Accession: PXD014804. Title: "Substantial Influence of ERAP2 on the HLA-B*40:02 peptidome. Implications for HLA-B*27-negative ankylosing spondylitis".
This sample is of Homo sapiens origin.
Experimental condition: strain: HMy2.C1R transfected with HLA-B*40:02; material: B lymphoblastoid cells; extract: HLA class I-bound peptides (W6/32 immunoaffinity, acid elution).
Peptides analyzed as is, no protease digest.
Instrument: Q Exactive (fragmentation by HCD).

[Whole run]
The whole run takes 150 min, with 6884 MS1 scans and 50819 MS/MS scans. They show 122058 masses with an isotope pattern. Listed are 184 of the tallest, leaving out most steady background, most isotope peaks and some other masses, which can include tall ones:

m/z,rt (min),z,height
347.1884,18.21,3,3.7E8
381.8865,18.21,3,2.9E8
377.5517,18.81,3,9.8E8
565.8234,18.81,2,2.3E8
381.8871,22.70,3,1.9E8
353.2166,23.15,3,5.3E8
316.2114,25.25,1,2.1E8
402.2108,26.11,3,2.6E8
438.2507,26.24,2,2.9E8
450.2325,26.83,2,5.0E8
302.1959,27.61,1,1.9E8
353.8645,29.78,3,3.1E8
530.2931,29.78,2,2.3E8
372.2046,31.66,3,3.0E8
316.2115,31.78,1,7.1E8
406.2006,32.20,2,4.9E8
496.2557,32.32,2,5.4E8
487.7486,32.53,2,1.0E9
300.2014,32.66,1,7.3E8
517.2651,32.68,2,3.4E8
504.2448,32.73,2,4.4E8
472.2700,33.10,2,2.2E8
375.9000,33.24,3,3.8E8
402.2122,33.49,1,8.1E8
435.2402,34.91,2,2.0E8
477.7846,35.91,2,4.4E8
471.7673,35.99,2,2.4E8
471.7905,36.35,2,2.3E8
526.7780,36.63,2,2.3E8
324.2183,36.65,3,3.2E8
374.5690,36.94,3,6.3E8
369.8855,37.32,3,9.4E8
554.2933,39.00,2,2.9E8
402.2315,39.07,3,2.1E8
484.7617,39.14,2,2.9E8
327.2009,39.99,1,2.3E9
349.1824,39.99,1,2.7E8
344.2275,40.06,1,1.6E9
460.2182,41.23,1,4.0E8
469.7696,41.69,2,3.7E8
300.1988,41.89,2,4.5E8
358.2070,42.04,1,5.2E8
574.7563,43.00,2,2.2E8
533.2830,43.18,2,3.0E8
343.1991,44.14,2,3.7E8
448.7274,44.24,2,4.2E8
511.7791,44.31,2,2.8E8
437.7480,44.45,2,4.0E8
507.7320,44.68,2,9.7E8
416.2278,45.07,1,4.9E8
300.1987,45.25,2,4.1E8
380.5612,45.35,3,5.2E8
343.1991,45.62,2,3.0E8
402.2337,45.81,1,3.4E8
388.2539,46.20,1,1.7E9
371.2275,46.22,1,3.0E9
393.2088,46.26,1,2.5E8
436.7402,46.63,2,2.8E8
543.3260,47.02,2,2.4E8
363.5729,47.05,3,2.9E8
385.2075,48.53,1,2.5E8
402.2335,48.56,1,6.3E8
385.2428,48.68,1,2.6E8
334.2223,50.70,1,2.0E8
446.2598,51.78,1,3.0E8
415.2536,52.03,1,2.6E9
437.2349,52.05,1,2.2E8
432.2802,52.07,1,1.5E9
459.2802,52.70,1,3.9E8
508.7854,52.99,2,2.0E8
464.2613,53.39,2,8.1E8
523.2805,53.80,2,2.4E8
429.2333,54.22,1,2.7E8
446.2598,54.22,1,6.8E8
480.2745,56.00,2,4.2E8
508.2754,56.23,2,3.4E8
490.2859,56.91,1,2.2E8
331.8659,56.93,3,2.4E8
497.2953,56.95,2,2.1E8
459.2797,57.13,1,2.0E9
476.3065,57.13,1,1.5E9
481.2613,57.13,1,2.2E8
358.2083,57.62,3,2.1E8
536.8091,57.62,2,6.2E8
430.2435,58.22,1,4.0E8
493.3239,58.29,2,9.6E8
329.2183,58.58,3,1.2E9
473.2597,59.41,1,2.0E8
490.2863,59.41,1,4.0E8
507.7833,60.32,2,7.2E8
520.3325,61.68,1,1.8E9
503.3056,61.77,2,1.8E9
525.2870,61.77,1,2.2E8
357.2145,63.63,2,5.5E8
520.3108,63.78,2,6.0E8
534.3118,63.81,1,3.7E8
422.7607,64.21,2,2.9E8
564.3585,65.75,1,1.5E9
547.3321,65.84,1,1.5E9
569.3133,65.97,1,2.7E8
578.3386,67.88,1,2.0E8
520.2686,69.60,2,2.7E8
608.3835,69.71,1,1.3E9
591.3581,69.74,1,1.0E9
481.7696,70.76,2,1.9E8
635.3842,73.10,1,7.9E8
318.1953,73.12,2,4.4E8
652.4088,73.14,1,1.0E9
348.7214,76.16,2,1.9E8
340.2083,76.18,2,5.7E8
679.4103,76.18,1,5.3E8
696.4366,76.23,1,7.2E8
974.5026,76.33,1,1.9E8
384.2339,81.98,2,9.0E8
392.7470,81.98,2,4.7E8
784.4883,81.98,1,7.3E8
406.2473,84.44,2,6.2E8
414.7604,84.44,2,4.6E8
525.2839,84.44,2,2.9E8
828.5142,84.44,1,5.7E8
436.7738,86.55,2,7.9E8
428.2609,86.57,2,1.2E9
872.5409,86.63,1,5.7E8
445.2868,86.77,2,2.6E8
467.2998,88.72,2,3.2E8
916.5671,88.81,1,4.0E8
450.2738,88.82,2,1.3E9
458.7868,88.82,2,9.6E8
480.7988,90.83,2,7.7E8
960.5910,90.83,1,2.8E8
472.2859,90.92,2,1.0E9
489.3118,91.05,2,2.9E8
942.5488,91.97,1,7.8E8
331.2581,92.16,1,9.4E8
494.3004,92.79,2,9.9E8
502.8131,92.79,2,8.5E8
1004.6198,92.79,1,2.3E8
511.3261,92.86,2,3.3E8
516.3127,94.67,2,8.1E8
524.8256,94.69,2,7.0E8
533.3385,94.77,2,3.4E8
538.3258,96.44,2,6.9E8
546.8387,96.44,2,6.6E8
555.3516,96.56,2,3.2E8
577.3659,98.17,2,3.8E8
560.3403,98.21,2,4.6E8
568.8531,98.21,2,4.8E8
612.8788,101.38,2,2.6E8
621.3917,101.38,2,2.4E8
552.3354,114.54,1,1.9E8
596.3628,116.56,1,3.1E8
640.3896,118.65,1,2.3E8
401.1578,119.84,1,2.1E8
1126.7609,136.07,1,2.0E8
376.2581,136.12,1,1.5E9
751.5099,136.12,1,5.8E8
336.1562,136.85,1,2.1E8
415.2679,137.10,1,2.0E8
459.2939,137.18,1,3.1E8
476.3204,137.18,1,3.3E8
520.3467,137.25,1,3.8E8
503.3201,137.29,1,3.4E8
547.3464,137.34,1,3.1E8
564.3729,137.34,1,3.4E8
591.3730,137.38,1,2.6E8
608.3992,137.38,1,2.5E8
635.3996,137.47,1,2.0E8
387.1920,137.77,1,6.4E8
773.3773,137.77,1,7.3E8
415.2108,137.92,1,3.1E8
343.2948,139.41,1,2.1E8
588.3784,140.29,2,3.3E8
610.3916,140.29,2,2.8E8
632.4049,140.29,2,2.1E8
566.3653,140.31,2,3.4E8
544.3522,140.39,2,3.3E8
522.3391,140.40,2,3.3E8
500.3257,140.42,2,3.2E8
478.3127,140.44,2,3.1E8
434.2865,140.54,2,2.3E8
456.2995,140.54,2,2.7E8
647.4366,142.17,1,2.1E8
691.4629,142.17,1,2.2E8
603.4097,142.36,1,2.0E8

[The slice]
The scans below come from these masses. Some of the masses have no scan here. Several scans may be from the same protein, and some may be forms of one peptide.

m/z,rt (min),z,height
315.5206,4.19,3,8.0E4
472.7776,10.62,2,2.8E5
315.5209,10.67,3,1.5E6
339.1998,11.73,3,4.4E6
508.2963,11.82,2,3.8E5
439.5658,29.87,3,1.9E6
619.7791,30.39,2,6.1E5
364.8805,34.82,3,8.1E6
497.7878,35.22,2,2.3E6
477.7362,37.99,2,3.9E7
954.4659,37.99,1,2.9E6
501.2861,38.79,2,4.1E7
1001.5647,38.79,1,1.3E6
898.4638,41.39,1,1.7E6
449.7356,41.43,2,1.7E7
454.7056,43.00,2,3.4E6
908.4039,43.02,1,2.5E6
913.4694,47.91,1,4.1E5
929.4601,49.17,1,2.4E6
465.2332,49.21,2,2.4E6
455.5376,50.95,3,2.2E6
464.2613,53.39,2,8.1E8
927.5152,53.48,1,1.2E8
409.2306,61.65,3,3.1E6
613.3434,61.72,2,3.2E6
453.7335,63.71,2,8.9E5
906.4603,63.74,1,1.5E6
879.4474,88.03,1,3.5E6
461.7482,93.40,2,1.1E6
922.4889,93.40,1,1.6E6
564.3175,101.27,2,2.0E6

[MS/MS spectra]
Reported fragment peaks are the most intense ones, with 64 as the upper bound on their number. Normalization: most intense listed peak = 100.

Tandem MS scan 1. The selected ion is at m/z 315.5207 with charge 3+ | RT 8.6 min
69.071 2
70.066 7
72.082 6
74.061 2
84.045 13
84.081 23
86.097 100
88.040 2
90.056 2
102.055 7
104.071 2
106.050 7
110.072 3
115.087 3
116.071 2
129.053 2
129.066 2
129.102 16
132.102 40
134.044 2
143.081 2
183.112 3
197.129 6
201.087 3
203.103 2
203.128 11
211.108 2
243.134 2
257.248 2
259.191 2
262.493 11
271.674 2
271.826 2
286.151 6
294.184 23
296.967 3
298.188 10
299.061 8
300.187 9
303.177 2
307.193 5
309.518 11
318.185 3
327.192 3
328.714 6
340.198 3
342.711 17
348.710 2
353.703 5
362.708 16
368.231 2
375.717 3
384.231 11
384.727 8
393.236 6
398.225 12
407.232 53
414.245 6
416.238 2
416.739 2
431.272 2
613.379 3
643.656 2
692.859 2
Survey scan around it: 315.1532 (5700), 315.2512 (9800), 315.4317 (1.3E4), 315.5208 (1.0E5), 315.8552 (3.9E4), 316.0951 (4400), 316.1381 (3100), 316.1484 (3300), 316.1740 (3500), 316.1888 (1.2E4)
Peaks accounted for: 132.102 [y1 +L]; 286.151 [b2 +RE]; 414.245 [b3 +K]; 271.674 [b4^2+ +K]; 613.379 [b5 +A]; 307.193 [b5^2+]; 342.711 [b6^2+ +A]; 407.232 [b7^2+ +E]; 243.134 [y2-18]; 298.188 [b5-18^2+]; 398.225 [b7-18^2+]; 309.518 [precursor-18^3+]; 115.087 [internal AA-28]; 143.081 [internal AA]; 201.087 [internal AE]; 84.045 [imm E-18]; 84.081 [imm K-17]; 86.097 [imm L/I]; 102.055 [imm E]
Best match: REKKAAEL (95%)
Protein: NADH dehydrogenase [ubiquinone] 1 beta subcomplex subunit 7 (NDUFB7, P17568)

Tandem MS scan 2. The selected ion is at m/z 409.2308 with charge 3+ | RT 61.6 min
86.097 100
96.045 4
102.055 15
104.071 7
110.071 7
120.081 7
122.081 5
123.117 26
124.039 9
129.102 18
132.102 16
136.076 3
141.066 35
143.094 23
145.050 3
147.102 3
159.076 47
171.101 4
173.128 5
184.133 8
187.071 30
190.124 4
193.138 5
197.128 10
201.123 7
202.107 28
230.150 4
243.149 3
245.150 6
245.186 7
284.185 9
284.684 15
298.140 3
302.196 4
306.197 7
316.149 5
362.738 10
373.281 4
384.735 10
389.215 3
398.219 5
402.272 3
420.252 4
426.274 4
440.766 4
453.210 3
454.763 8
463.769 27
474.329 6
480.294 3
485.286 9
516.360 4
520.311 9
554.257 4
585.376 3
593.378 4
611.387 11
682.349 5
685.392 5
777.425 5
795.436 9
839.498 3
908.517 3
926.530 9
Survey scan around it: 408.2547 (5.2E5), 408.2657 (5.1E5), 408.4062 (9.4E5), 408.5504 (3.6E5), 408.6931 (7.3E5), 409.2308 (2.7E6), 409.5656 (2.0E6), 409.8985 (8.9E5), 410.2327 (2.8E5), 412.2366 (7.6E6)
Peaks accounted for: 132.102 [y1 +L]; 245.186 [y2 +L]; 373.281 [y3 +K]; 474.329 [y4 +T]; 611.387 [y5 +H]; 306.197 [y5^2+]; 362.738 [y6^2+ +I]; 839.498 [y7 +D]; 420.252 [y7^2+]; 926.530 [y8 +S]; 463.769 [y8^2+]; 520.311 [y9^2+ +I]; 187.071 [b2 +GE]; 593.378 [y5-18]; 908.517 [y8-18]; 454.763 [y8-18^2+]; 159.076 [a2]; 173.128 [internal IS-28]; 201.123 [internal IS]; 230.150 [internal TK]; 298.140 [internal ISD-18]; 316.149 [internal ISD]; 453.210 [internal SDIH]; 480.294 [internal IHTK]; 86.097 [imm L/I]; 102.055 [imm E]; 110.071 [imm H]
Best match: GEISDIHTKLL (99%)
Protein: Serine/threonine-protein kinase TBK1 (TBK1, Q9UHD2)

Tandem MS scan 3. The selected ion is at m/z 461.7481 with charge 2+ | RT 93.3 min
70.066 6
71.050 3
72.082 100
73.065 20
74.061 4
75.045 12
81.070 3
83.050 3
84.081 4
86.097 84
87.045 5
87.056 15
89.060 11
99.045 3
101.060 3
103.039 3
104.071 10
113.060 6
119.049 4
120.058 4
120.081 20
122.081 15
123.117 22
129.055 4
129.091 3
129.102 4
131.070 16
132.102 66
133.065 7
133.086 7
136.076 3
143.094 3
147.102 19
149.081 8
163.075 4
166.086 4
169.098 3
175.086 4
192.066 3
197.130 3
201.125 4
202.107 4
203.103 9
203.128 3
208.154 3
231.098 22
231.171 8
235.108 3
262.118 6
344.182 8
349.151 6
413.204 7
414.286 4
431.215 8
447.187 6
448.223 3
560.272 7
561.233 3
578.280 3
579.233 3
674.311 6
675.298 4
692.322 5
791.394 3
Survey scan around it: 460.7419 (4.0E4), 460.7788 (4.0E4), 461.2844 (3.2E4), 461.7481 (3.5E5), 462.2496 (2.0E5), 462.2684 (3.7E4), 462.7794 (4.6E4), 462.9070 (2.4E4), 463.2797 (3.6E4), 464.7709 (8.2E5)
Peaks accounted for: 132.102 [y1 +L]; 231.171 [y2 +V]; 231.098 [b2 +TE]; 344.182 [b3 +I]; 431.215 [b4 +S]; 578.280 [b5 +F]; 692.322 [b6 +N]; 791.394 [b7 +V]; 413.204 [b4-18]; 560.272 [b5-18]; 674.311 [b6-18]; 675.298 [b6-17]; 74.061 [a1]; 203.103 [a2]; 201.125 [internal IS]; 235.108 [internal SF]; 262.118 [internal FN]; 349.151 [internal SFN]; 448.223 [internal SFNV]; 72.082 [imm V]; 86.097 [imm L/I]; 87.056 [imm N]; 120.081 [imm F]
Best match: TEISFNVL (99%)
Protein: Solute carrier family 35 member E2B (SLC35E2B, P0CK96)

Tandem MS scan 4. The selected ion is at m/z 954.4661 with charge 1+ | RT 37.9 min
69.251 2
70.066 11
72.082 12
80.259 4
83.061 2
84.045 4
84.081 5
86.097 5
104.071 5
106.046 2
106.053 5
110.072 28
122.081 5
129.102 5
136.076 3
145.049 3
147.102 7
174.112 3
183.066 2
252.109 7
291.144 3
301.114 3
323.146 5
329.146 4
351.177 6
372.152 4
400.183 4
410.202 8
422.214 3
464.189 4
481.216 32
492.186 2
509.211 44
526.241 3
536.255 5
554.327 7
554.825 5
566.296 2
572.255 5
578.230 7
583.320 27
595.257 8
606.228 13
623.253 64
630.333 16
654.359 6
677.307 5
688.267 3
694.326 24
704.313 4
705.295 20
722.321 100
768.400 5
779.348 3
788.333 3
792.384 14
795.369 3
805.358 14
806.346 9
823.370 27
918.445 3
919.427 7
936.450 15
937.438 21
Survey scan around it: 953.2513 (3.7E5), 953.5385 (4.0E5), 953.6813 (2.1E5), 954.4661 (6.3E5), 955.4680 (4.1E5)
Peaks accounted for: 583.320 [y5]; 654.359 [y6 +A]; 768.400 [y7 +N]; 301.114 [b3 +GEN]; 372.152 [b4 +A]; 509.211 [b5 +H]; 623.253 [b6 +N]; 722.321 [b7 +V]; 823.370 [b8 +T]; 566.296 [y5-17]; 492.186 [b5-17]; 606.228 [b6-17]; 704.313 [b7-18]; 705.295 [b7-17]; 805.358 [b8-18]; 806.346 [b8-17]; 481.216 [a5]; 595.257 [a6]; 694.326 [a7]; 936.450 [precursor-18]; 937.438 [precursor-17]; 252.109 [internal HN]; 323.146 [internal NAH]; 351.177 [internal HNV]; 422.214 [internal AHNV]; 72.082 [imm V]; 84.045 [imm E-18]; 86.097 [imm L/I]; 110.072 [imm H]
Best match: GENAHNVTL (99%)
Protein: Zinc finger protein 367 (ZNF367, Q7RTV3)

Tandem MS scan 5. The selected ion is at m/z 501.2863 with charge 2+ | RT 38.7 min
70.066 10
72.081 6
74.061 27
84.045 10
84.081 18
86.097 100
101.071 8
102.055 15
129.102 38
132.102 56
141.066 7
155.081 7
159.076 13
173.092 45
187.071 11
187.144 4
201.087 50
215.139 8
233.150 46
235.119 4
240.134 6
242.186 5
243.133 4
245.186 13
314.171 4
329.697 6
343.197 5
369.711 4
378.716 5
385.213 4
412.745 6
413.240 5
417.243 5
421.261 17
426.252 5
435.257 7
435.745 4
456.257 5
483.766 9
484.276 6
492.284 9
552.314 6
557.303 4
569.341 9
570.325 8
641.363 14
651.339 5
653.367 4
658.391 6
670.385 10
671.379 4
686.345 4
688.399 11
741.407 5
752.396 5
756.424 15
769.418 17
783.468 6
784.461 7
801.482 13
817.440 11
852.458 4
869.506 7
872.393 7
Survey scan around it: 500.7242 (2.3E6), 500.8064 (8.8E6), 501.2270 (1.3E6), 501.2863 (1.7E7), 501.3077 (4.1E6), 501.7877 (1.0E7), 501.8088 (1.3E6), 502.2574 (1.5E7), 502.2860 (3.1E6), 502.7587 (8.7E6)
Peaks accounted for: 132.102 [y1 +L]; 233.150 [y2 +T]; 688.399 [y6]; 801.482 [y7 +L]; 201.087 [b2 +AE]; 314.171 [b3 +L]; 570.325 [b5 +KQ]; 641.363 [b6 +A]; 769.418 [b7 +Q]; 385.213 [b7^2+]; 215.139 [y2-18]; 343.197 [y3-18]; 670.385 [y6-18]; 783.468 [y7-18]; 784.461 [y7-17]; 552.314 [b5-18]; 752.396 [b7-17]; 852.458 [b8-18]; 173.092 [a2]; 492.284 [precursor-18^2+]; 242.186 [internal LK]; 243.133 [internal EL]; 456.257 [internal KQAQ]; 74.061 [imm T]; 84.045 [imm E-18]; 84.081 [imm K-17]; 86.097 [imm L/I]; 101.071 [imm Q]; 102.055 [imm E]
Best match: AELKQAQTL (99%)
Protein: COMM domain-containing protein 4 (COMMD4, Q9H0A8)

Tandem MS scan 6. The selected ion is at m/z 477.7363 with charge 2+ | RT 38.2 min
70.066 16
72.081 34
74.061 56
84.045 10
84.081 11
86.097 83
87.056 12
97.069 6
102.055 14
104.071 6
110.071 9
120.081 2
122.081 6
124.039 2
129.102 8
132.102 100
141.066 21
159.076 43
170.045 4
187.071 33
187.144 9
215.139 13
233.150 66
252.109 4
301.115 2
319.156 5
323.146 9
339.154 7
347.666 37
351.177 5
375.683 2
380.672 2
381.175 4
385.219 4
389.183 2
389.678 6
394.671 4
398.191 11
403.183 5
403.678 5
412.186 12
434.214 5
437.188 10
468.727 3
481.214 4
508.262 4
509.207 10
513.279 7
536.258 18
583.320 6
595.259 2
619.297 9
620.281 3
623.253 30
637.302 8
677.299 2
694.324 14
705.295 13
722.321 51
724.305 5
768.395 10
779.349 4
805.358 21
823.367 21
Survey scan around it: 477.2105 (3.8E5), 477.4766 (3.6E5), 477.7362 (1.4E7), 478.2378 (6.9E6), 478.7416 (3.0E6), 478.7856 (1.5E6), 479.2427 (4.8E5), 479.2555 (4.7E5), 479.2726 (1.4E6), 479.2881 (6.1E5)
The same neutral mass as scan 4, at another charge and at about the same time. The peaks in common include that scan's b3, b5, b6, b7, b8, y5 and y7.
Peaks accounted for: 132.102 [y1 +L]; 233.150 [y2 +T]; 583.320 [y5 +HNV]; 768.395 [y7 +NA]; 187.071 [b2 +GE]; 301.115 [b3 +N]; 509.207 [b5 +AH]; 623.253 [b6 +N]; 722.321 [b7 +V]; 823.367 [b8 +T]; 412.186 [b8^2+]; 215.139 [y2-18]; 705.295 [b7-17]; 805.358 [b8-18]; 403.183 [b8-18^2+]; 403.678 [b8-17^2+]; 159.076 [a2]; 481.214 [a5]; 595.259 [a6]; 694.324 [a7]; 468.727 [precursor-18^2+]; 252.109 [internal HN]; 323.146 [internal NAH]; 351.177 [internal HNV]; 437.188 [internal NAHN]; 72.081 [imm V]; 74.061 [imm T]; 84.045 [imm E-18]; 86.097 [imm L/I]; 87.056 [imm N]; 102.055 [imm E]; 110.071 [imm H]
Best match: GENAHNVTL (99%)
Protein: Zinc finger protein 367 (ZNF367, Q7RTV3)

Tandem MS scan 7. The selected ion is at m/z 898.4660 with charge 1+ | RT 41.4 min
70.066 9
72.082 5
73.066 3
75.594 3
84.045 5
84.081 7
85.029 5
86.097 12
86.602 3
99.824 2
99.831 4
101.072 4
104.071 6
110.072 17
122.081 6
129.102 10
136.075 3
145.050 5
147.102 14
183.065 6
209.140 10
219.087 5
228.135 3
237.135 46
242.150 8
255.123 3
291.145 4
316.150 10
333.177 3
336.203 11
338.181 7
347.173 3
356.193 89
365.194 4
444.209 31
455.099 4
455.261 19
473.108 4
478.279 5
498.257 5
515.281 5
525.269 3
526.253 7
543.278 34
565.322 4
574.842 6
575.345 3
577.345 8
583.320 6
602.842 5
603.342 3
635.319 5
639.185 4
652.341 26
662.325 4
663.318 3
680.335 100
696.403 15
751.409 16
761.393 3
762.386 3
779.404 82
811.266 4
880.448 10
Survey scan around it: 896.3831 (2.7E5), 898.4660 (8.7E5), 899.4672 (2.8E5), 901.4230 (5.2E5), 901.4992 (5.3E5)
Peaks accounted for: 356.193 [y3 +HVT]; 455.261 [y4 +V]; 583.320 [y5 +Q]; 696.403 [y6 +I]; 316.150 [b3 +SDI]; 444.209 [b4 +Q]; 543.278 [b5 +V]; 680.335 [b6 +H]; 779.404 [b7 +V]; 338.181 [y3-18]; 525.269 [b5-18]; 526.253 [b5-17]; 662.325 [b6-18]; 761.393 [b7-18]; 515.281 [a5]; 652.341 [a6]; 751.409 [a7]; 880.448 [precursor-18]; 209.140 [internal VH-28]; 228.135 [internal QV]; 237.135 [internal VH]; 242.150 [internal IQ]; 336.203 [internal VHV]; 365.194 [internal QVH]; 478.279 [internal IQVH]; 72.082 [imm V]; 84.045 [imm Q-17]; 86.097 [imm L/I]; 101.072 [imm Q]; 110.072 [imm H]
Best match: SDIQVHVT (99%)
Protein: Zinc finger C3HC-type protein 1 (ZC3HC1, Q86WB0)

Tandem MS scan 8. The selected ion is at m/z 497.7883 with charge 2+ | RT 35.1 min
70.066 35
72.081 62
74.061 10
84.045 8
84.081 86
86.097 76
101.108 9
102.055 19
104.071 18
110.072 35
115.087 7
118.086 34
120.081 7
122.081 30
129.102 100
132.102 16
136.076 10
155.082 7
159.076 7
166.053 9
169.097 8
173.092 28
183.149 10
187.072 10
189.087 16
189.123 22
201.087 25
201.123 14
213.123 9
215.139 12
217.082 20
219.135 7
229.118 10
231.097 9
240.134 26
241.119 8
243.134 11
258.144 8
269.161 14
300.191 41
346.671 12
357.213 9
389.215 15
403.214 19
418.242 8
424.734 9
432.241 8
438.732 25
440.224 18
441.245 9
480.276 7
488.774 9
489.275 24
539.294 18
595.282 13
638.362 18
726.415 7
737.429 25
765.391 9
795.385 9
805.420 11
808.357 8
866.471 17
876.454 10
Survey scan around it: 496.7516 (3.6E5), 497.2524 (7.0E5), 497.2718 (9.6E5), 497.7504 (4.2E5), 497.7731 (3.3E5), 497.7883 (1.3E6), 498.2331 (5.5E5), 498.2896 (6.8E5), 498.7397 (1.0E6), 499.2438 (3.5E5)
Peaks accounted for: 132.102 [y1 +L]; 269.161 [y2 +H]; 440.224 [y4 +GN]; 539.294 [y5 +V]; 638.362 [y6 +V]; 737.429 [y7 +V]; 866.471 [y8 +E]; 258.144 [b2 +KE]; 357.213 [b3 +V]; 726.415 [b7]; 432.241 [b8^2+ +H]; 424.734 [y8-18^2+]; 240.134 [b2-18]; 241.119 [b2-17]; 101.108 [a1]; 489.275 [precursor-17^2+]; 72.081 [imm V]; 84.045 [imm E-18]; 84.081 [imm K-17]; 86.097 [imm L/I]; 102.055 [imm E]; 110.072 [imm H]
Best match: KEVVVGNHL (99%)
Protein: Cyclin-dependent kinase 10 (CDK10, Q15131)

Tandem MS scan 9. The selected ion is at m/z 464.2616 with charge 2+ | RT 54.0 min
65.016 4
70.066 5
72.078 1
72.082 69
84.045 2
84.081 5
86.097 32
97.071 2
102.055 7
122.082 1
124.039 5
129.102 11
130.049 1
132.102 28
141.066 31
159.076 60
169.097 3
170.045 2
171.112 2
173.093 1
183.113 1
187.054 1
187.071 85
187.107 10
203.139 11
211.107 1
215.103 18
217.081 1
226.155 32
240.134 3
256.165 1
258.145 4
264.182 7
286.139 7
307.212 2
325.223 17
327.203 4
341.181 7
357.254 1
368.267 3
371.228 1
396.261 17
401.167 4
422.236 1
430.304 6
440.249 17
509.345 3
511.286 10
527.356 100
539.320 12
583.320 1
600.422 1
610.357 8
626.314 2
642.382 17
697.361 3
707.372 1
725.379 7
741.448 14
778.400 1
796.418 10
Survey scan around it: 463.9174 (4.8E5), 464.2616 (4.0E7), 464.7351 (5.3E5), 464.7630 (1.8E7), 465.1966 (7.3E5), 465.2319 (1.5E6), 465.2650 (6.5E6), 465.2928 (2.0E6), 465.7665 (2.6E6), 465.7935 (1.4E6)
Peaks accounted for: 132.102 [y1 +L]; 203.139 [y2 +A]; 430.304 [y4 +KV]; 527.356 [y5 +P]; 264.182 [y5^2+]; 642.382 [y6 +D]; 741.448 [y7 +V]; 371.228 [y7^2+]; 187.071 [b2 +GE]; 286.139 [b3 +V]; 401.167 [b4 +D]; 626.314 [b6 +PK]; 725.379 [b7 +V]; 796.418 [b8 +A]; 707.372 [b7-18]; 159.076 [a2]; 258.145 [a3]; 171.112 [internal VA]; 187.107 [internal VD-28]; 215.103 [internal VD]; 226.155 [internal PK]; 325.223 [internal PKV]; 341.181 [internal DPK]; 396.261 [internal PKVA]; 440.249 [internal VDPK]; 70.066 [imm P]; 72.082 [imm V]; 84.045 [imm E-18]; 84.081 [imm K-17]; 86.097 [imm L/I]; 102.055 [imm E]
Best match: GEVDPKVAL (99%)
Protein: NADH dehydrogenase [ubiquinone] 1 beta subcomplex subunit 7 (NDUFB7, P17568)

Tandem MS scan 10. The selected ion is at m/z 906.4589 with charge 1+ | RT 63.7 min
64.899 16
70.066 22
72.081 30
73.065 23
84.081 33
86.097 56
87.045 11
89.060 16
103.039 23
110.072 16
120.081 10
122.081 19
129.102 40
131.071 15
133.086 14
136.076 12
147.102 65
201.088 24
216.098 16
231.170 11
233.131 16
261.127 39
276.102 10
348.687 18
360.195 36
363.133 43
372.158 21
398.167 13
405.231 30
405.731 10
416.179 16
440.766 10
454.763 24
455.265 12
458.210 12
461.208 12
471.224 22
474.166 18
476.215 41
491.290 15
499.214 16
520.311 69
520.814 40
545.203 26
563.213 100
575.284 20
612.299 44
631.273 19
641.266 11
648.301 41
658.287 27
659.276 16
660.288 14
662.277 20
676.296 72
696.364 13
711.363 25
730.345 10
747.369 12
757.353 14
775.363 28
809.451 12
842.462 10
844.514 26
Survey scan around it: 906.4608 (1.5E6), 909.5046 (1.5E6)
Peaks accounted for: 231.170 [y2 +VL]; 491.290 [y4 +M(ox)I]; 201.088 [b2 +AE]; 416.179 [b4 +SQ]; 563.213 [b5 +M(ox)]; 676.296 [b6 +I]; 775.363 [b7 +V]; 398.167 [b4-18]; 499.214 [b5-64]; 545.203 [b5-18]; 612.299 [b6-64]; 658.287 [b6-18]; 659.276 [b6-17]; 711.363 [b7-64]; 757.353 [b7-18]; 648.301 [a6]; 747.369 [a7]; 842.462 [precursor-64]; 360.195 [internal M(ox)IV]; 363.133 [internal SQM(ox)]; 476.215 [internal SQM(ox)I]; 72.081 [imm V]; 86.097 [imm L/I]
Best match: AESQM(ox)IVL (99%)
Protein: Integrin alpha-L (ITGAL, P20701)

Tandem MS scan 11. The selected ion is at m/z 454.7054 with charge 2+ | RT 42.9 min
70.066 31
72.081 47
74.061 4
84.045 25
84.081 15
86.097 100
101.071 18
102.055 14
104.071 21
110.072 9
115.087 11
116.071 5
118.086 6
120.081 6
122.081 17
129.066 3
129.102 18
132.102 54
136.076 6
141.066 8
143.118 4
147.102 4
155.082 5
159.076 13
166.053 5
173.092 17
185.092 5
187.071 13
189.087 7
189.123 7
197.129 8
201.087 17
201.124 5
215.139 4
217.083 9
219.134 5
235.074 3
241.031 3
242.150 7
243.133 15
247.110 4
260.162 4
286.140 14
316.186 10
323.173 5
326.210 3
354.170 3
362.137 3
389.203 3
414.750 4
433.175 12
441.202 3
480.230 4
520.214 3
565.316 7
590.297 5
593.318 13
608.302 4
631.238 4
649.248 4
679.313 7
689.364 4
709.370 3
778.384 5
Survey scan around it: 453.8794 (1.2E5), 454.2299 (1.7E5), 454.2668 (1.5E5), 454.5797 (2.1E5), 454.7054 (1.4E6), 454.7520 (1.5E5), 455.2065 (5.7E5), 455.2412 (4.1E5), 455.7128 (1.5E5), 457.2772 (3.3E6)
Peaks accounted for: 132.102 [y1 +L]; 260.162 [y2 +Q]; 389.203 [y3 +E]; 187.071 [b2 +AD]; 286.140 [b3 +V]; 433.175 [b4 +M(ox)]; 649.248 [b6 +SE]; 242.150 [y2-18]; 243.133 [y2-17]; 631.238 [b6-18]; 159.076 [a2]; 189.087 [internal SE-28]; 217.083 [internal SE]; 235.074 [internal M(ox)S]; 247.110 [internal VM(ox)]; 362.137 [internal DVM(ox)]; 72.081 [imm V]; 84.045 [imm E-18]; 86.097 [imm L/I]; 101.071 [imm Q]; 102.055 [imm E]
Best match: ADVM(ox)SEQL (99%)
Protein: Serine/threonine-protein kinase RIO3 (RIOK3, O14730)

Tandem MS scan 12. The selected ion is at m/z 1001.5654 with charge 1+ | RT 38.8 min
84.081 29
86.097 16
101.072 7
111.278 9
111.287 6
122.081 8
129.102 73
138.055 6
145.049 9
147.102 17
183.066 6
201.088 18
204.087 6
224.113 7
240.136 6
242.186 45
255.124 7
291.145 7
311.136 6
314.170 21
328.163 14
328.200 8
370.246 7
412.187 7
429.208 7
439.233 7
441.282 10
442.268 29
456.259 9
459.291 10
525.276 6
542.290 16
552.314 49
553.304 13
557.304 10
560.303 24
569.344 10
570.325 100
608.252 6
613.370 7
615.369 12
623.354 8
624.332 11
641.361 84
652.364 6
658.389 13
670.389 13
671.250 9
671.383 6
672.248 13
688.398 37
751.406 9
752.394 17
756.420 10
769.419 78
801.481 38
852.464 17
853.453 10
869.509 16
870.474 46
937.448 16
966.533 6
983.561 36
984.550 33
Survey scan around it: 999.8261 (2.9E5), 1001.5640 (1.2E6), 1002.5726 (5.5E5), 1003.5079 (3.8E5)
The same neutral mass as scan 5, in a different charge state and at about the same time. Shared peaks include scan 5's b2, b3, b5, b6, b7, y6 and y7.
Peaks accounted for: 560.303 [y5]; 688.398 [y6 +K]; 801.481 [y7 +L]; 201.088 [b2 +AE]; 314.170 [b3 +L]; 442.268 [b4 +K]; 570.325 [b5 +Q]; 641.361 [b6 +A]; 769.419 [b7 +Q]; 870.474 [b8 +T]; 542.290 [y5-18]; 670.389 [y6-18]; 552.314 [b5-18]; 623.354 [b6-18]; 624.332 [b6-17]; 751.406 [b7-18]; 752.394 [b7-17]; 852.464 [b8-18]; 613.370 [a6]; 242.186 [internal LK]; 328.163 [internal QAQ]; 328.200 [internal KQA]; 370.246 [internal LKQ]; 429.208 [internal QAQT]; 441.282 [internal LKQA]; 456.259 [internal KQAQ]; 84.081 [imm K-17]; 86.097 [imm L/I]; 101.072 [imm Q]
Best match: AELKQAQTL (99%)
Protein: COMM domain-containing protein 4 (COMMD4, Q9H0A8)

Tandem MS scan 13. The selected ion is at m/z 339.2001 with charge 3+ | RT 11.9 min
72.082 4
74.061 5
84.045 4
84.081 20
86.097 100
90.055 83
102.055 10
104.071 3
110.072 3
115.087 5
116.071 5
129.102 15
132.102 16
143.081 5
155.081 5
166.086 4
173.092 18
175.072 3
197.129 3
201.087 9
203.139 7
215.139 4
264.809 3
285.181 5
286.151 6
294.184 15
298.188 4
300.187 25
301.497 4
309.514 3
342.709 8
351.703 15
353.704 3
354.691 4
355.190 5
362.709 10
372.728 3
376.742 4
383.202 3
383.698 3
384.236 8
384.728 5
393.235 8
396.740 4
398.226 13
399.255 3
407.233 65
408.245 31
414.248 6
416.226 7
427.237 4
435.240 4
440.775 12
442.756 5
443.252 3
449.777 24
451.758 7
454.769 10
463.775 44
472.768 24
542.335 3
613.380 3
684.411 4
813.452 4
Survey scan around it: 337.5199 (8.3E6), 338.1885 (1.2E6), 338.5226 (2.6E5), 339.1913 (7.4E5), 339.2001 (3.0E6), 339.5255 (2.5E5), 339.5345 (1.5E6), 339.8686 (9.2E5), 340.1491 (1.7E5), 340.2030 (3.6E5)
Relative to scan 1, the neutral mass is about 71.04 Da heavier. Recurring here: that scan's b2, b3, b5, b6^2+ and b7^2+. Moved by the same mass: that scan's y1 to 203.139 (y2 here).
Peaks accounted for: 90.055 [y1 +A]; 203.139 [y2 +L]; 286.151 [b2 +RE]; 414.248 [b3 +K]; 542.335 [b4 +K]; 613.380 [b5 +A]; 684.411 [b6 +A]; 342.709 [b6^2+]; 813.452 [b7 +E]; 407.233 [b7^2+]; 463.775 [b8^2+ +L]; 298.188 [b5-18^2+]; 398.226 [b7-18^2+]; 454.769 [b8-18^2+]; 115.087 [internal AA-28]; 143.081 [internal AA]; 173.092 [internal AE-28]; 201.087 [internal AE]; 84.045 [imm E-18]; 84.081 [imm K-17]; 86.097 [imm L/I]; 102.055 [imm E]
Best match: REKKAAELA (99%)
Protein: NADH dehydrogenase [ubiquinone] 1 beta subcomplex subunit 7 (NDUFB7, P17568)

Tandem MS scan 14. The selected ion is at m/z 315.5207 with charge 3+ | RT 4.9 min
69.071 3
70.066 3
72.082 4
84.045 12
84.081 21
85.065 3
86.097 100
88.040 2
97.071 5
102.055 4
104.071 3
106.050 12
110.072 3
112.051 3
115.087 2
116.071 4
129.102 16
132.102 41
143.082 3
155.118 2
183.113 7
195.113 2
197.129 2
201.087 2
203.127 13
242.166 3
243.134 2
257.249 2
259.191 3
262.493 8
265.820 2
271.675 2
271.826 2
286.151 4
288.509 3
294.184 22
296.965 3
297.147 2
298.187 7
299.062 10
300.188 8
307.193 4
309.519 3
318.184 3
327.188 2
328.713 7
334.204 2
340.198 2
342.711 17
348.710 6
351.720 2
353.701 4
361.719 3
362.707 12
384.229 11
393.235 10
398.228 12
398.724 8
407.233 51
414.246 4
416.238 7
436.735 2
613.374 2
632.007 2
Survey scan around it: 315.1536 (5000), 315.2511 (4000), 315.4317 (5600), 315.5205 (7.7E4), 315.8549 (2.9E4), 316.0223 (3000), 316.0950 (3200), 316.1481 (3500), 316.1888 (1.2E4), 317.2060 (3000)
Same precursor as scan 1, but 4 min earlier. The peaks in common include scan 1's b2, b3, b4^2+, b5, b5^2+, b6^2+, b7^2+ and y1.
Peaks accounted for: 132.102 [y1 +L]; 286.151 [b2 +RE]; 414.246 [b3 +K]; 271.675 [b4^2+ +K]; 613.374 [b5 +A]; 307.193 [b5^2+]; 342.711 [b6^2+ +A]; 407.233 [b7^2+ +E]; 243.134 [y2-18]; 298.187 [b5-18^2+]; 398.228 [b7-18^2+]; 309.519 [precursor-18^3+]; 115.087 [internal AA-28]; 143.082 [internal AA]; 201.087 [internal AE]; 84.045 [imm E-18]; 84.081 [imm K-17]; 86.097 [imm L/I]; 102.055 [imm E]
Best match: REKKAAEL (90%)
Protein: NADH dehydrogenase [ubiquinone] 1 beta subcomplex subunit 7 (NDUFB7, P17568)

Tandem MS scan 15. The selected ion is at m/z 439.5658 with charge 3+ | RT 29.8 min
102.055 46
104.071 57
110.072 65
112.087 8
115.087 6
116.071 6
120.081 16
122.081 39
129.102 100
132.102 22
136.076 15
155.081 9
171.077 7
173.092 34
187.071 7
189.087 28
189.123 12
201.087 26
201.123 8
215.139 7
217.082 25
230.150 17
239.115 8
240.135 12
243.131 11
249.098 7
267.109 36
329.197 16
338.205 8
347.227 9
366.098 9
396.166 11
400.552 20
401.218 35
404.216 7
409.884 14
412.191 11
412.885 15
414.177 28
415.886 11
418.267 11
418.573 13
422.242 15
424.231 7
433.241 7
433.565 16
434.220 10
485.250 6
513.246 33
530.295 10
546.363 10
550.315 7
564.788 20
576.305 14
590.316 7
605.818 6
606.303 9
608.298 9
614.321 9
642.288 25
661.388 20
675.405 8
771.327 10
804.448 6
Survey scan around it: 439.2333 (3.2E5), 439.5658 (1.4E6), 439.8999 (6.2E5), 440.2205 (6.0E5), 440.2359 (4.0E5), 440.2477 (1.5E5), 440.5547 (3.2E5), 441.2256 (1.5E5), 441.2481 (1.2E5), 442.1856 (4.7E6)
Peaks accounted for: 189.123 [y2 +VA]; 418.267 [y4 +TK]; 546.363 [y5 +K]; 675.405 [y6 +E]; 338.205 [y6^2+]; 804.448 [y7 +E]; 590.316 [y10^2+ +EFV]; 267.109 [b2 +HE]; 414.177 [b3 +F]; 513.246 [b4 +V]; 642.288 [b5 +E]; 771.327 [b6 +E]; 564.788 [b9^2+ +KTK]; 614.321 [b10^2+ +V]; 201.123 [y4-17^2+]; 329.197 [y6-18^2+]; 249.098 [b2-18]; 396.166 [b3-18]; 239.115 [a2]; 485.250 [a4]; 433.565 [precursor-18^3+]; 102.055 [imm E]; 110.072 [imm H]; 120.081 [imm F]
Best match: HEFVEEKTKVA (99%)
Protein: SUMO-activating enzyme subunit 1 (SAE1, Q9UBE0)

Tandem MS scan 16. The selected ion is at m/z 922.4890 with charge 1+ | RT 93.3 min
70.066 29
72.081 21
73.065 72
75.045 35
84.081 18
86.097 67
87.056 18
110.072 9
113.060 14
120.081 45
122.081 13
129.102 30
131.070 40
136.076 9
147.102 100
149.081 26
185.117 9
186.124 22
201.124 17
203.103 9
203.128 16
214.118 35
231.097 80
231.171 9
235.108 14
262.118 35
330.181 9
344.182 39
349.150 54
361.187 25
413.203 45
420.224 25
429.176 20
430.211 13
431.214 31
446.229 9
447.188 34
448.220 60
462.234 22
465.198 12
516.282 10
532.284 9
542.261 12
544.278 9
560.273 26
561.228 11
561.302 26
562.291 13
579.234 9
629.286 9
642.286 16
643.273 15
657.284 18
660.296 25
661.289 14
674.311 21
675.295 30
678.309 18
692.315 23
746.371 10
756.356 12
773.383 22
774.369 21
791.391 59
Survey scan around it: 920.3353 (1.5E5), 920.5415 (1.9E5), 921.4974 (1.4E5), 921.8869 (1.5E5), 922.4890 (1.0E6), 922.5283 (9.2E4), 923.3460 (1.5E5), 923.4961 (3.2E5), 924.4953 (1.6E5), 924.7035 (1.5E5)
Same neutral mass as scan 3, at another charge and at about the same time. The peaks in common include that scan's b2, b3, b4, b7 and y2.
Peaks accounted for: 231.171 [y2 +VL]; 231.097 [b2 +TE]; 344.182 [b3 +I]; 431.214 [b4 +S]; 791.391 [b7 +FNV]; 561.302 [y5-18]; 562.291 [y5-17]; 413.203 [b4-18]; 560.273 [b5-18]; 674.311 [b6-18]; 675.295 [b6-17]; 773.383 [b7-18]; 774.369 [b7-17]; 203.103 [a2]; 349.150 [internal SFN]; 361.187 [internal FNV]; 448.220 [internal SFNV]; 462.234 [internal ISFN]; 72.081 [imm V]; 86.097 [imm L/I]; 87.056 [imm N]; 120.081 [imm F]
Best match: TEISFNVL (99%)
Protein: Solute carrier family 35 member E2B (SLC35E2B, P0CK96)

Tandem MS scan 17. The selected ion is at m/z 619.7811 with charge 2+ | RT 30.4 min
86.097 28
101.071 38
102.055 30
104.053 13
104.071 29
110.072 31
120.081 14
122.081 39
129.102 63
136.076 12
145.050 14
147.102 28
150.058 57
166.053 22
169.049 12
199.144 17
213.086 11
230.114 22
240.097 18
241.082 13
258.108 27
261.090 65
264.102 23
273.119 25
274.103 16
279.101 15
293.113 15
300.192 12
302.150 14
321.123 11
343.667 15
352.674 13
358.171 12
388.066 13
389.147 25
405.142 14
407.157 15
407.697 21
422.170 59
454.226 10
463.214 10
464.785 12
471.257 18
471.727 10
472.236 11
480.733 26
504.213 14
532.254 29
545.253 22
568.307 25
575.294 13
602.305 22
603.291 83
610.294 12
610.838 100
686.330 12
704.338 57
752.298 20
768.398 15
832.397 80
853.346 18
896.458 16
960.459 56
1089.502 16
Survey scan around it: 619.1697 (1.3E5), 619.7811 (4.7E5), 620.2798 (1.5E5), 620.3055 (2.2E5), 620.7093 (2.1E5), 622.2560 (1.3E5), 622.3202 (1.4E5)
Peaks accounted for: 150.058 [y1 +M]; 279.101 [y2 +E]; 407.157 [y3 +Q]; 532.254 [b4]; 603.291 [b5 +A]; 302.150 [b5^2+]; 704.338 [b6 +T]; 352.674 [b6^2+]; 832.397 [b7 +Q]; 960.459 [b8 +Q]; 480.733 [b8^2+]; 1089.502 [b9 +E]; 545.253 [b9^2+]; 261.090 [y2-18]; 389.147 [y3-18]; 686.330 [b6-18]; 343.667 [b6-18^2+]; 768.398 [b7-64]; 407.697 [b7-18^2+]; 896.458 [b8-64]; 471.727 [b8-18^2+]; 575.294 [a5]; 358.171 [internal TQQ]; 101.071 [imm Q]; 102.055 [imm E]; 104.053 [imm M]
Best match: REM(ox)VATQQEM (99%)
Protein: NADH dehydrogenase [ubiquinone] 1 beta subcomplex subunit 7 (NDUFB7, P17568)

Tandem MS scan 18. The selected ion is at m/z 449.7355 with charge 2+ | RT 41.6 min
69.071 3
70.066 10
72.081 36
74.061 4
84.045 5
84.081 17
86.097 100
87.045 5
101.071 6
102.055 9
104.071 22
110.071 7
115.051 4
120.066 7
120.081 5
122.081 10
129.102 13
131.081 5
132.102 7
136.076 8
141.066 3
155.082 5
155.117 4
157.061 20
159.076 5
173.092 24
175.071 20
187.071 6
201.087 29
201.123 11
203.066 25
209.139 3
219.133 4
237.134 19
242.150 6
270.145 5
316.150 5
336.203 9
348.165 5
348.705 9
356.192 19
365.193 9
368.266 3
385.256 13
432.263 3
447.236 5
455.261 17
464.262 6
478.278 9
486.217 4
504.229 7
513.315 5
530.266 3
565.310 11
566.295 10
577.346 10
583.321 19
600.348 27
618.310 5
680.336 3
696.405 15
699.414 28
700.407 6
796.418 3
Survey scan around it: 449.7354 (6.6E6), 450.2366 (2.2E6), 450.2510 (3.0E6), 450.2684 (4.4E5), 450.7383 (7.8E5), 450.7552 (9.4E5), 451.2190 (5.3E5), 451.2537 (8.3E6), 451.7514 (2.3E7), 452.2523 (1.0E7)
The same neutral mass as scan 7, in a different charge state and at about the same time. Recurring here: that scan's b3, b6, y3, y4, y5 and y6.
Peaks accounted for: 120.066 [y1 +T]; 219.133 [y2 +V]; 356.192 [y3 +H]; 455.261 [y4 +V]; 583.321 [y5 +Q]; 696.405 [y6 +I]; 348.705 [y6^2+]; 203.066 [b2 +SD]; 316.150 [b3 +I]; 680.336 [b6 +QVH]; 102.055 [y1-18]; 201.123 [y2-18]; 565.310 [y5-18]; 566.295 [y5-17]; 175.071 [a2]; 209.139 [internal VH-28]; 237.134 [internal VH]; 242.150 [internal IQ]; 336.203 [internal VHV]; 365.193 [internal QVH]; 464.262 [internal QVHV]; 478.278 [internal IQVH]; 72.081 [imm V]; 74.061 [imm T]; 84.045 [imm Q-17]; 86.097 [imm L/I]; 101.071 [imm Q]; 110.071 [imm H]
Best match: SDIQVHVT (99%)
Protein: Zinc finger C3HC-type protein 1 (ZC3HC1, Q86WB0)
Likely also present: AEVSQPRL, charge 2, m/z 450.25; its peaks: 132.102 [y1]; 201.087 [b2]; 385.256 [y3]; 513.315 [y4]; 600.348 [y5]; 699.414 [y6]

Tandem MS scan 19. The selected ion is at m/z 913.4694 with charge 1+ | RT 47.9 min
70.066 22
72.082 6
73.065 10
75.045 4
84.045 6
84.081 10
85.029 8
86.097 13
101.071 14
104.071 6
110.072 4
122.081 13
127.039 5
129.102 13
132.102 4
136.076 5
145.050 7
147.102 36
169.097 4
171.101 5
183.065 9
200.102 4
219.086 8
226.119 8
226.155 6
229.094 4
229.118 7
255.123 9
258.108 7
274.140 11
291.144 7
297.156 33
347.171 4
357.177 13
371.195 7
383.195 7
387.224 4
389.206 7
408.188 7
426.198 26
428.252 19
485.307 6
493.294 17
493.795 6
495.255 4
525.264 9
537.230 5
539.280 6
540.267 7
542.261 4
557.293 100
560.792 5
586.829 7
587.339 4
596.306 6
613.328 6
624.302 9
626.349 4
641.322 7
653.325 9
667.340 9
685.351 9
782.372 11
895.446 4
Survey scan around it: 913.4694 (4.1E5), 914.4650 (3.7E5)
Peaks accounted for: 132.102 [y1 +L]; 389.206 [y3 +QE]; 557.293 [y5 +PA]; 685.351 [y6 +Q]; 229.118 [b2 +VE]; 357.177 [b3 +Q]; 525.264 [b5 +PA]; 653.325 [b6 +Q]; 782.372 [b7 +E]; 371.195 [y3-18]; 539.280 [y5-18]; 540.267 [y5-17]; 667.340 [y6-18]; 895.446 [precursor-18]; 297.156 [internal QPA]; 426.198 [internal EQPA]; 70.066 [imm P]; 72.082 [imm V]; 84.045 [imm E-18]; 86.097 [imm L/I]; 101.071 [imm Q]
Best match: VEQPAQEL (90%)
Protein: Zinc finger protein ZFAT (ZFAT, Q9P243)

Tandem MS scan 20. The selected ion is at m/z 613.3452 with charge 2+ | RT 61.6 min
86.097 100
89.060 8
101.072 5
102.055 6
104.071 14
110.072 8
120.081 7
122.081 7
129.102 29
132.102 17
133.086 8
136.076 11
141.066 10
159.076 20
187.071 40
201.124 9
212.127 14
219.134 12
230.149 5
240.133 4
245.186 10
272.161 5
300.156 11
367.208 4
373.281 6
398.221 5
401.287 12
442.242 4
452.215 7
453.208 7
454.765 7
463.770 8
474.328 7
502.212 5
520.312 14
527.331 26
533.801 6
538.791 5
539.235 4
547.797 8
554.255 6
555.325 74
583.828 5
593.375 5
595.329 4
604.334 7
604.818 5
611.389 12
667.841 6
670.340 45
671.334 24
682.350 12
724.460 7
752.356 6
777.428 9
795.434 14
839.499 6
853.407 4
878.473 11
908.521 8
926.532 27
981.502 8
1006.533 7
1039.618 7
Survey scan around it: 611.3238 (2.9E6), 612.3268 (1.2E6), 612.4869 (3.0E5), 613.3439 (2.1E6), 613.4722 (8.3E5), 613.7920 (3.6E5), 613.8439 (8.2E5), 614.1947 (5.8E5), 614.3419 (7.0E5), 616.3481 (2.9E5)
The same neutral mass as scan 2, in a different charge state and at about the same time. Recurring here: that scan's y2, y3, y4, y5, y7, y8, y8^2+ and y9^2+.
Peaks accounted for: 132.102 [y1 +L]; 245.186 [y2 +L]; 373.281 [y3 +K]; 474.328 [y4 +T]; 611.389 [y5 +H]; 839.499 [y7 +DI]; 926.532 [y8 +S]; 463.770 [y8^2+]; 1039.618 [y9 +I]; 520.312 [y9^2+]; 187.071 [b2 +GE]; 300.156 [b3 +I]; 502.212 [b5 +SD]; 752.356 [b7 +IH]; 853.407 [b8 +T]; 981.502 [b9 +K]; 547.797 [b10^2+ +L]; 593.375 [y5-18]; 908.521 [y8-18]; 454.765 [y8-18^2+]; 538.791 [b10-18^2+]; 159.076 [a2]; 272.161 [a3]; 604.334 [precursor-18^2+]; 201.124 [internal IS]; 230.149 [internal TK]; 367.208 [internal HTK]; 453.208 [internal SDIH]; 86.097 [imm L/I]; 102.055 [imm E]; 110.072 [imm H]
Best match: GEISDIHTKLL (99%)
Protein: Serine/threonine-protein kinase TBK1 (TBK1, Q9UHD2)

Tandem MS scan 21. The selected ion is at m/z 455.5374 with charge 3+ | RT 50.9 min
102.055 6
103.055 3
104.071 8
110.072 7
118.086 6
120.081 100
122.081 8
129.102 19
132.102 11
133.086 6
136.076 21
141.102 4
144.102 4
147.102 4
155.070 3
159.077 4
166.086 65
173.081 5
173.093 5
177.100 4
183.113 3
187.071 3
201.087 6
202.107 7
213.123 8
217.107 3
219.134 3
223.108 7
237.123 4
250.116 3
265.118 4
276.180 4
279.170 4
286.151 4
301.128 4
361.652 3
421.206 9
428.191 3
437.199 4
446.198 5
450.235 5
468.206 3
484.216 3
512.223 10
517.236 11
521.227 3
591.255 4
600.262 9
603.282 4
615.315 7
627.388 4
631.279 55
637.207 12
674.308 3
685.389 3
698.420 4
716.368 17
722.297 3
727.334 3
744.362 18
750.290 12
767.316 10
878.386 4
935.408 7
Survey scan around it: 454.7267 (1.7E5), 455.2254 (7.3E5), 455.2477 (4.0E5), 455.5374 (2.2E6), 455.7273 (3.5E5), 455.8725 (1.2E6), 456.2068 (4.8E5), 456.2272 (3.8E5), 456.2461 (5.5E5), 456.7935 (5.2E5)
Peaks accounted for: -
Best match: no reliable match

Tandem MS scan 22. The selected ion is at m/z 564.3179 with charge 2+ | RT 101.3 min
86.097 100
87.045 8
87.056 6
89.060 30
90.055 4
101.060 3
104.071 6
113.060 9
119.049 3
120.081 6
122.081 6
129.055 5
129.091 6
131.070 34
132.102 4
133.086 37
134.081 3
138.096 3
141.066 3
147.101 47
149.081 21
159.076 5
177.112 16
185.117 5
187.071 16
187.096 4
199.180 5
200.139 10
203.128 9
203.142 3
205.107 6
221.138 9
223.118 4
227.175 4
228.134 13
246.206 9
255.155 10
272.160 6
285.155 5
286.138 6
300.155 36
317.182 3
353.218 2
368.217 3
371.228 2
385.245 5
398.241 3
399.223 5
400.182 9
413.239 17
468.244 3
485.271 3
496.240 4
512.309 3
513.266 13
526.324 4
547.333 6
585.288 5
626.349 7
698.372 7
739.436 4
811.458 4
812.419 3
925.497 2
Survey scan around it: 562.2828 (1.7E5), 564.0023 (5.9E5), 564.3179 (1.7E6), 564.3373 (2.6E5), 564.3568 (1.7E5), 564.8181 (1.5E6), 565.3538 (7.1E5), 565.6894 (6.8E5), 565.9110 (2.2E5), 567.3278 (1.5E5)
Peaks accounted for: 90.055 [y1 +A]; 203.142 [y2 +I]; 317.182 [y3 +N]; 187.071 [b2 +GE]; 300.155 [b3 +I]; 413.239 [b4 +I]; 526.324 [b5 +I]; 698.372 [b7 +DG]; 811.458 [b8 +I]; 925.497 [b9 +N]; 585.288 [y6-17]; 159.076 [a2]; 272.160 [a3]; 385.245 [a4]; 285.155 [internal GIN]; 286.138 [internal IDG]; 398.241 [internal GINI]; 399.223 [internal IIDG]; 400.182 [internal DGIN]; 86.097 [imm L/I]; 87.056 [imm N]
Best match: GEIIIDGINIA (99%)
Protein: Multidrug resistance-associated protein 1 (ABCC1, P33527)

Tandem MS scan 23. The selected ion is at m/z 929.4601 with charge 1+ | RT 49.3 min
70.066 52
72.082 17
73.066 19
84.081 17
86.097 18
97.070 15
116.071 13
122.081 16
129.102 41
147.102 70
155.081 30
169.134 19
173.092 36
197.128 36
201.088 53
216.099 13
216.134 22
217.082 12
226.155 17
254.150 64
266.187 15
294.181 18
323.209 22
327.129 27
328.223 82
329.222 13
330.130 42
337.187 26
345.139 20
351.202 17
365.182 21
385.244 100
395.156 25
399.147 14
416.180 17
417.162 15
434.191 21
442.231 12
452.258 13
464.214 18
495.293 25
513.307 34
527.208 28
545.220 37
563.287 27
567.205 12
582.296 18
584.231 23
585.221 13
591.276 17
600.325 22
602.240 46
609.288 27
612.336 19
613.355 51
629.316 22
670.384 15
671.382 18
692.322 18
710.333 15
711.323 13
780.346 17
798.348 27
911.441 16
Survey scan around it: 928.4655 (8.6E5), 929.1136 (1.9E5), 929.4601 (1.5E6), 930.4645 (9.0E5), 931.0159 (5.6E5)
Peaks accounted for: 328.223 [y3 +PVL]; 385.244 [y4 +G]; 513.307 [y5 +Q]; 201.088 [b2 +AE]; 330.130 [b3 +E]; 417.162 [b4 +S]; 545.220 [b5 +Q]; 602.240 [b6 +G]; 399.147 [b4-18]; 527.208 [b5-18]; 584.231 [b6-18]; 585.221 [b6-17]; 780.346 [b8-18]; 173.092 [a2]; 911.441 [precursor-18]; 155.081 [internal GP]; 169.134 [internal PV-28]; 197.128 [internal PV]; 216.099 [internal SQ]; 217.082 [internal ES]; 254.150 [internal GPV]; 327.129 [internal ESQ-18]; 345.139 [internal ESQ]; 70.066 [imm P]; 72.082 [imm V]; 86.097 [imm L/I]
Best match: AEESQGPVL (99%)
Protein: Pro-interleukin-16 (IL16, Q14005)

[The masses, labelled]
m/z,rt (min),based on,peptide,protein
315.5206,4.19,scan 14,REKKAAEL,NDUFB7
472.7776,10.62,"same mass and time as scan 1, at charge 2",REKKAAEL,NDUFB7
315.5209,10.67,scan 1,REKKAAEL,NDUFB7
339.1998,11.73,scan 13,REKKAAELA,NDUFB7
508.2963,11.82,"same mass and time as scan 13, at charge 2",REKKAAELA,NDUFB7
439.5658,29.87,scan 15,HEFVEEKTKVA,SAE1
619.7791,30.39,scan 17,REM(ox)VATQQEM,NDUFB7
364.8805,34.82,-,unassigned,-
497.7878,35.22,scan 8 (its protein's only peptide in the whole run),KEVVVGNHL,CDK10 (rests on one peptide)
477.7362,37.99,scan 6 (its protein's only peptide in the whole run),GENAHNVTL,ZNF367 (rests on one peptide)
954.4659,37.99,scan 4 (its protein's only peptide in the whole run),GENAHNVTL,ZNF367 (rests on one peptide)
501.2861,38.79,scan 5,AELKQAQTL,COMMD4
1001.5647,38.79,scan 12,AELKQAQTL,COMMD4
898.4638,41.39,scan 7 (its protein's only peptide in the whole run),SDIQVHVT,ZC3HC1 (rests on one peptide)
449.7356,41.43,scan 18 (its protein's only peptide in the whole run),SDIQVHVT,ZC3HC1 (rests on one peptide)
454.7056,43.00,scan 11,ADVM(ox)SEQL,RIOK3
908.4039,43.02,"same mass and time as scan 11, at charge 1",ADVM(ox)SEQL,RIOK3
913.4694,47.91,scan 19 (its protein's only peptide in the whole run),VEQPAQEL,ZFAT (rests on one peptide)
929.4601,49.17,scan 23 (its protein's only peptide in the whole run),AEESQGPVL,IL16 (rests on one peptide)
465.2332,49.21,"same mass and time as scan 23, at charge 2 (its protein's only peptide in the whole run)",AEESQGPVL,IL16 (rests on one peptide)
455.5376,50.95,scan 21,unassigned,-
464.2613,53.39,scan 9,GEVDPKVAL,NDUFB7
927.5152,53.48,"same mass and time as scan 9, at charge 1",GEVDPKVAL,NDUFB7
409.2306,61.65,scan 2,GEISDIHTKLL,TBK1
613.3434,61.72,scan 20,GEISDIHTKLL,TBK1
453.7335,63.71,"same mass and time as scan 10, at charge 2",AESQM(ox)IVL,ITGAL
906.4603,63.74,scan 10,AESQM(ox)IVL,ITGAL
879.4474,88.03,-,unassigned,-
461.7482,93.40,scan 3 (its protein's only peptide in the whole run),TEISFNVL,SLC35E2B (rests on one peptide)
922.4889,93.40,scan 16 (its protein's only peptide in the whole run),TEISFNVL,SLC35E2B (rests on one peptide)
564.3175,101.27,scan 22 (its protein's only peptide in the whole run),GEIIIDGINIA,ABCC1 (rests on one peptide)

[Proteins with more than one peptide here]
- Scans 1, 9, 13, 14 and 17: 4 peptides of NADH dehydrogenase [ubiquinone] 1 beta subcomplex subunit 7 (NDUFB7, P17568). These scans cover residues 37-46, 115-123 and 129-137 of its 137 residues.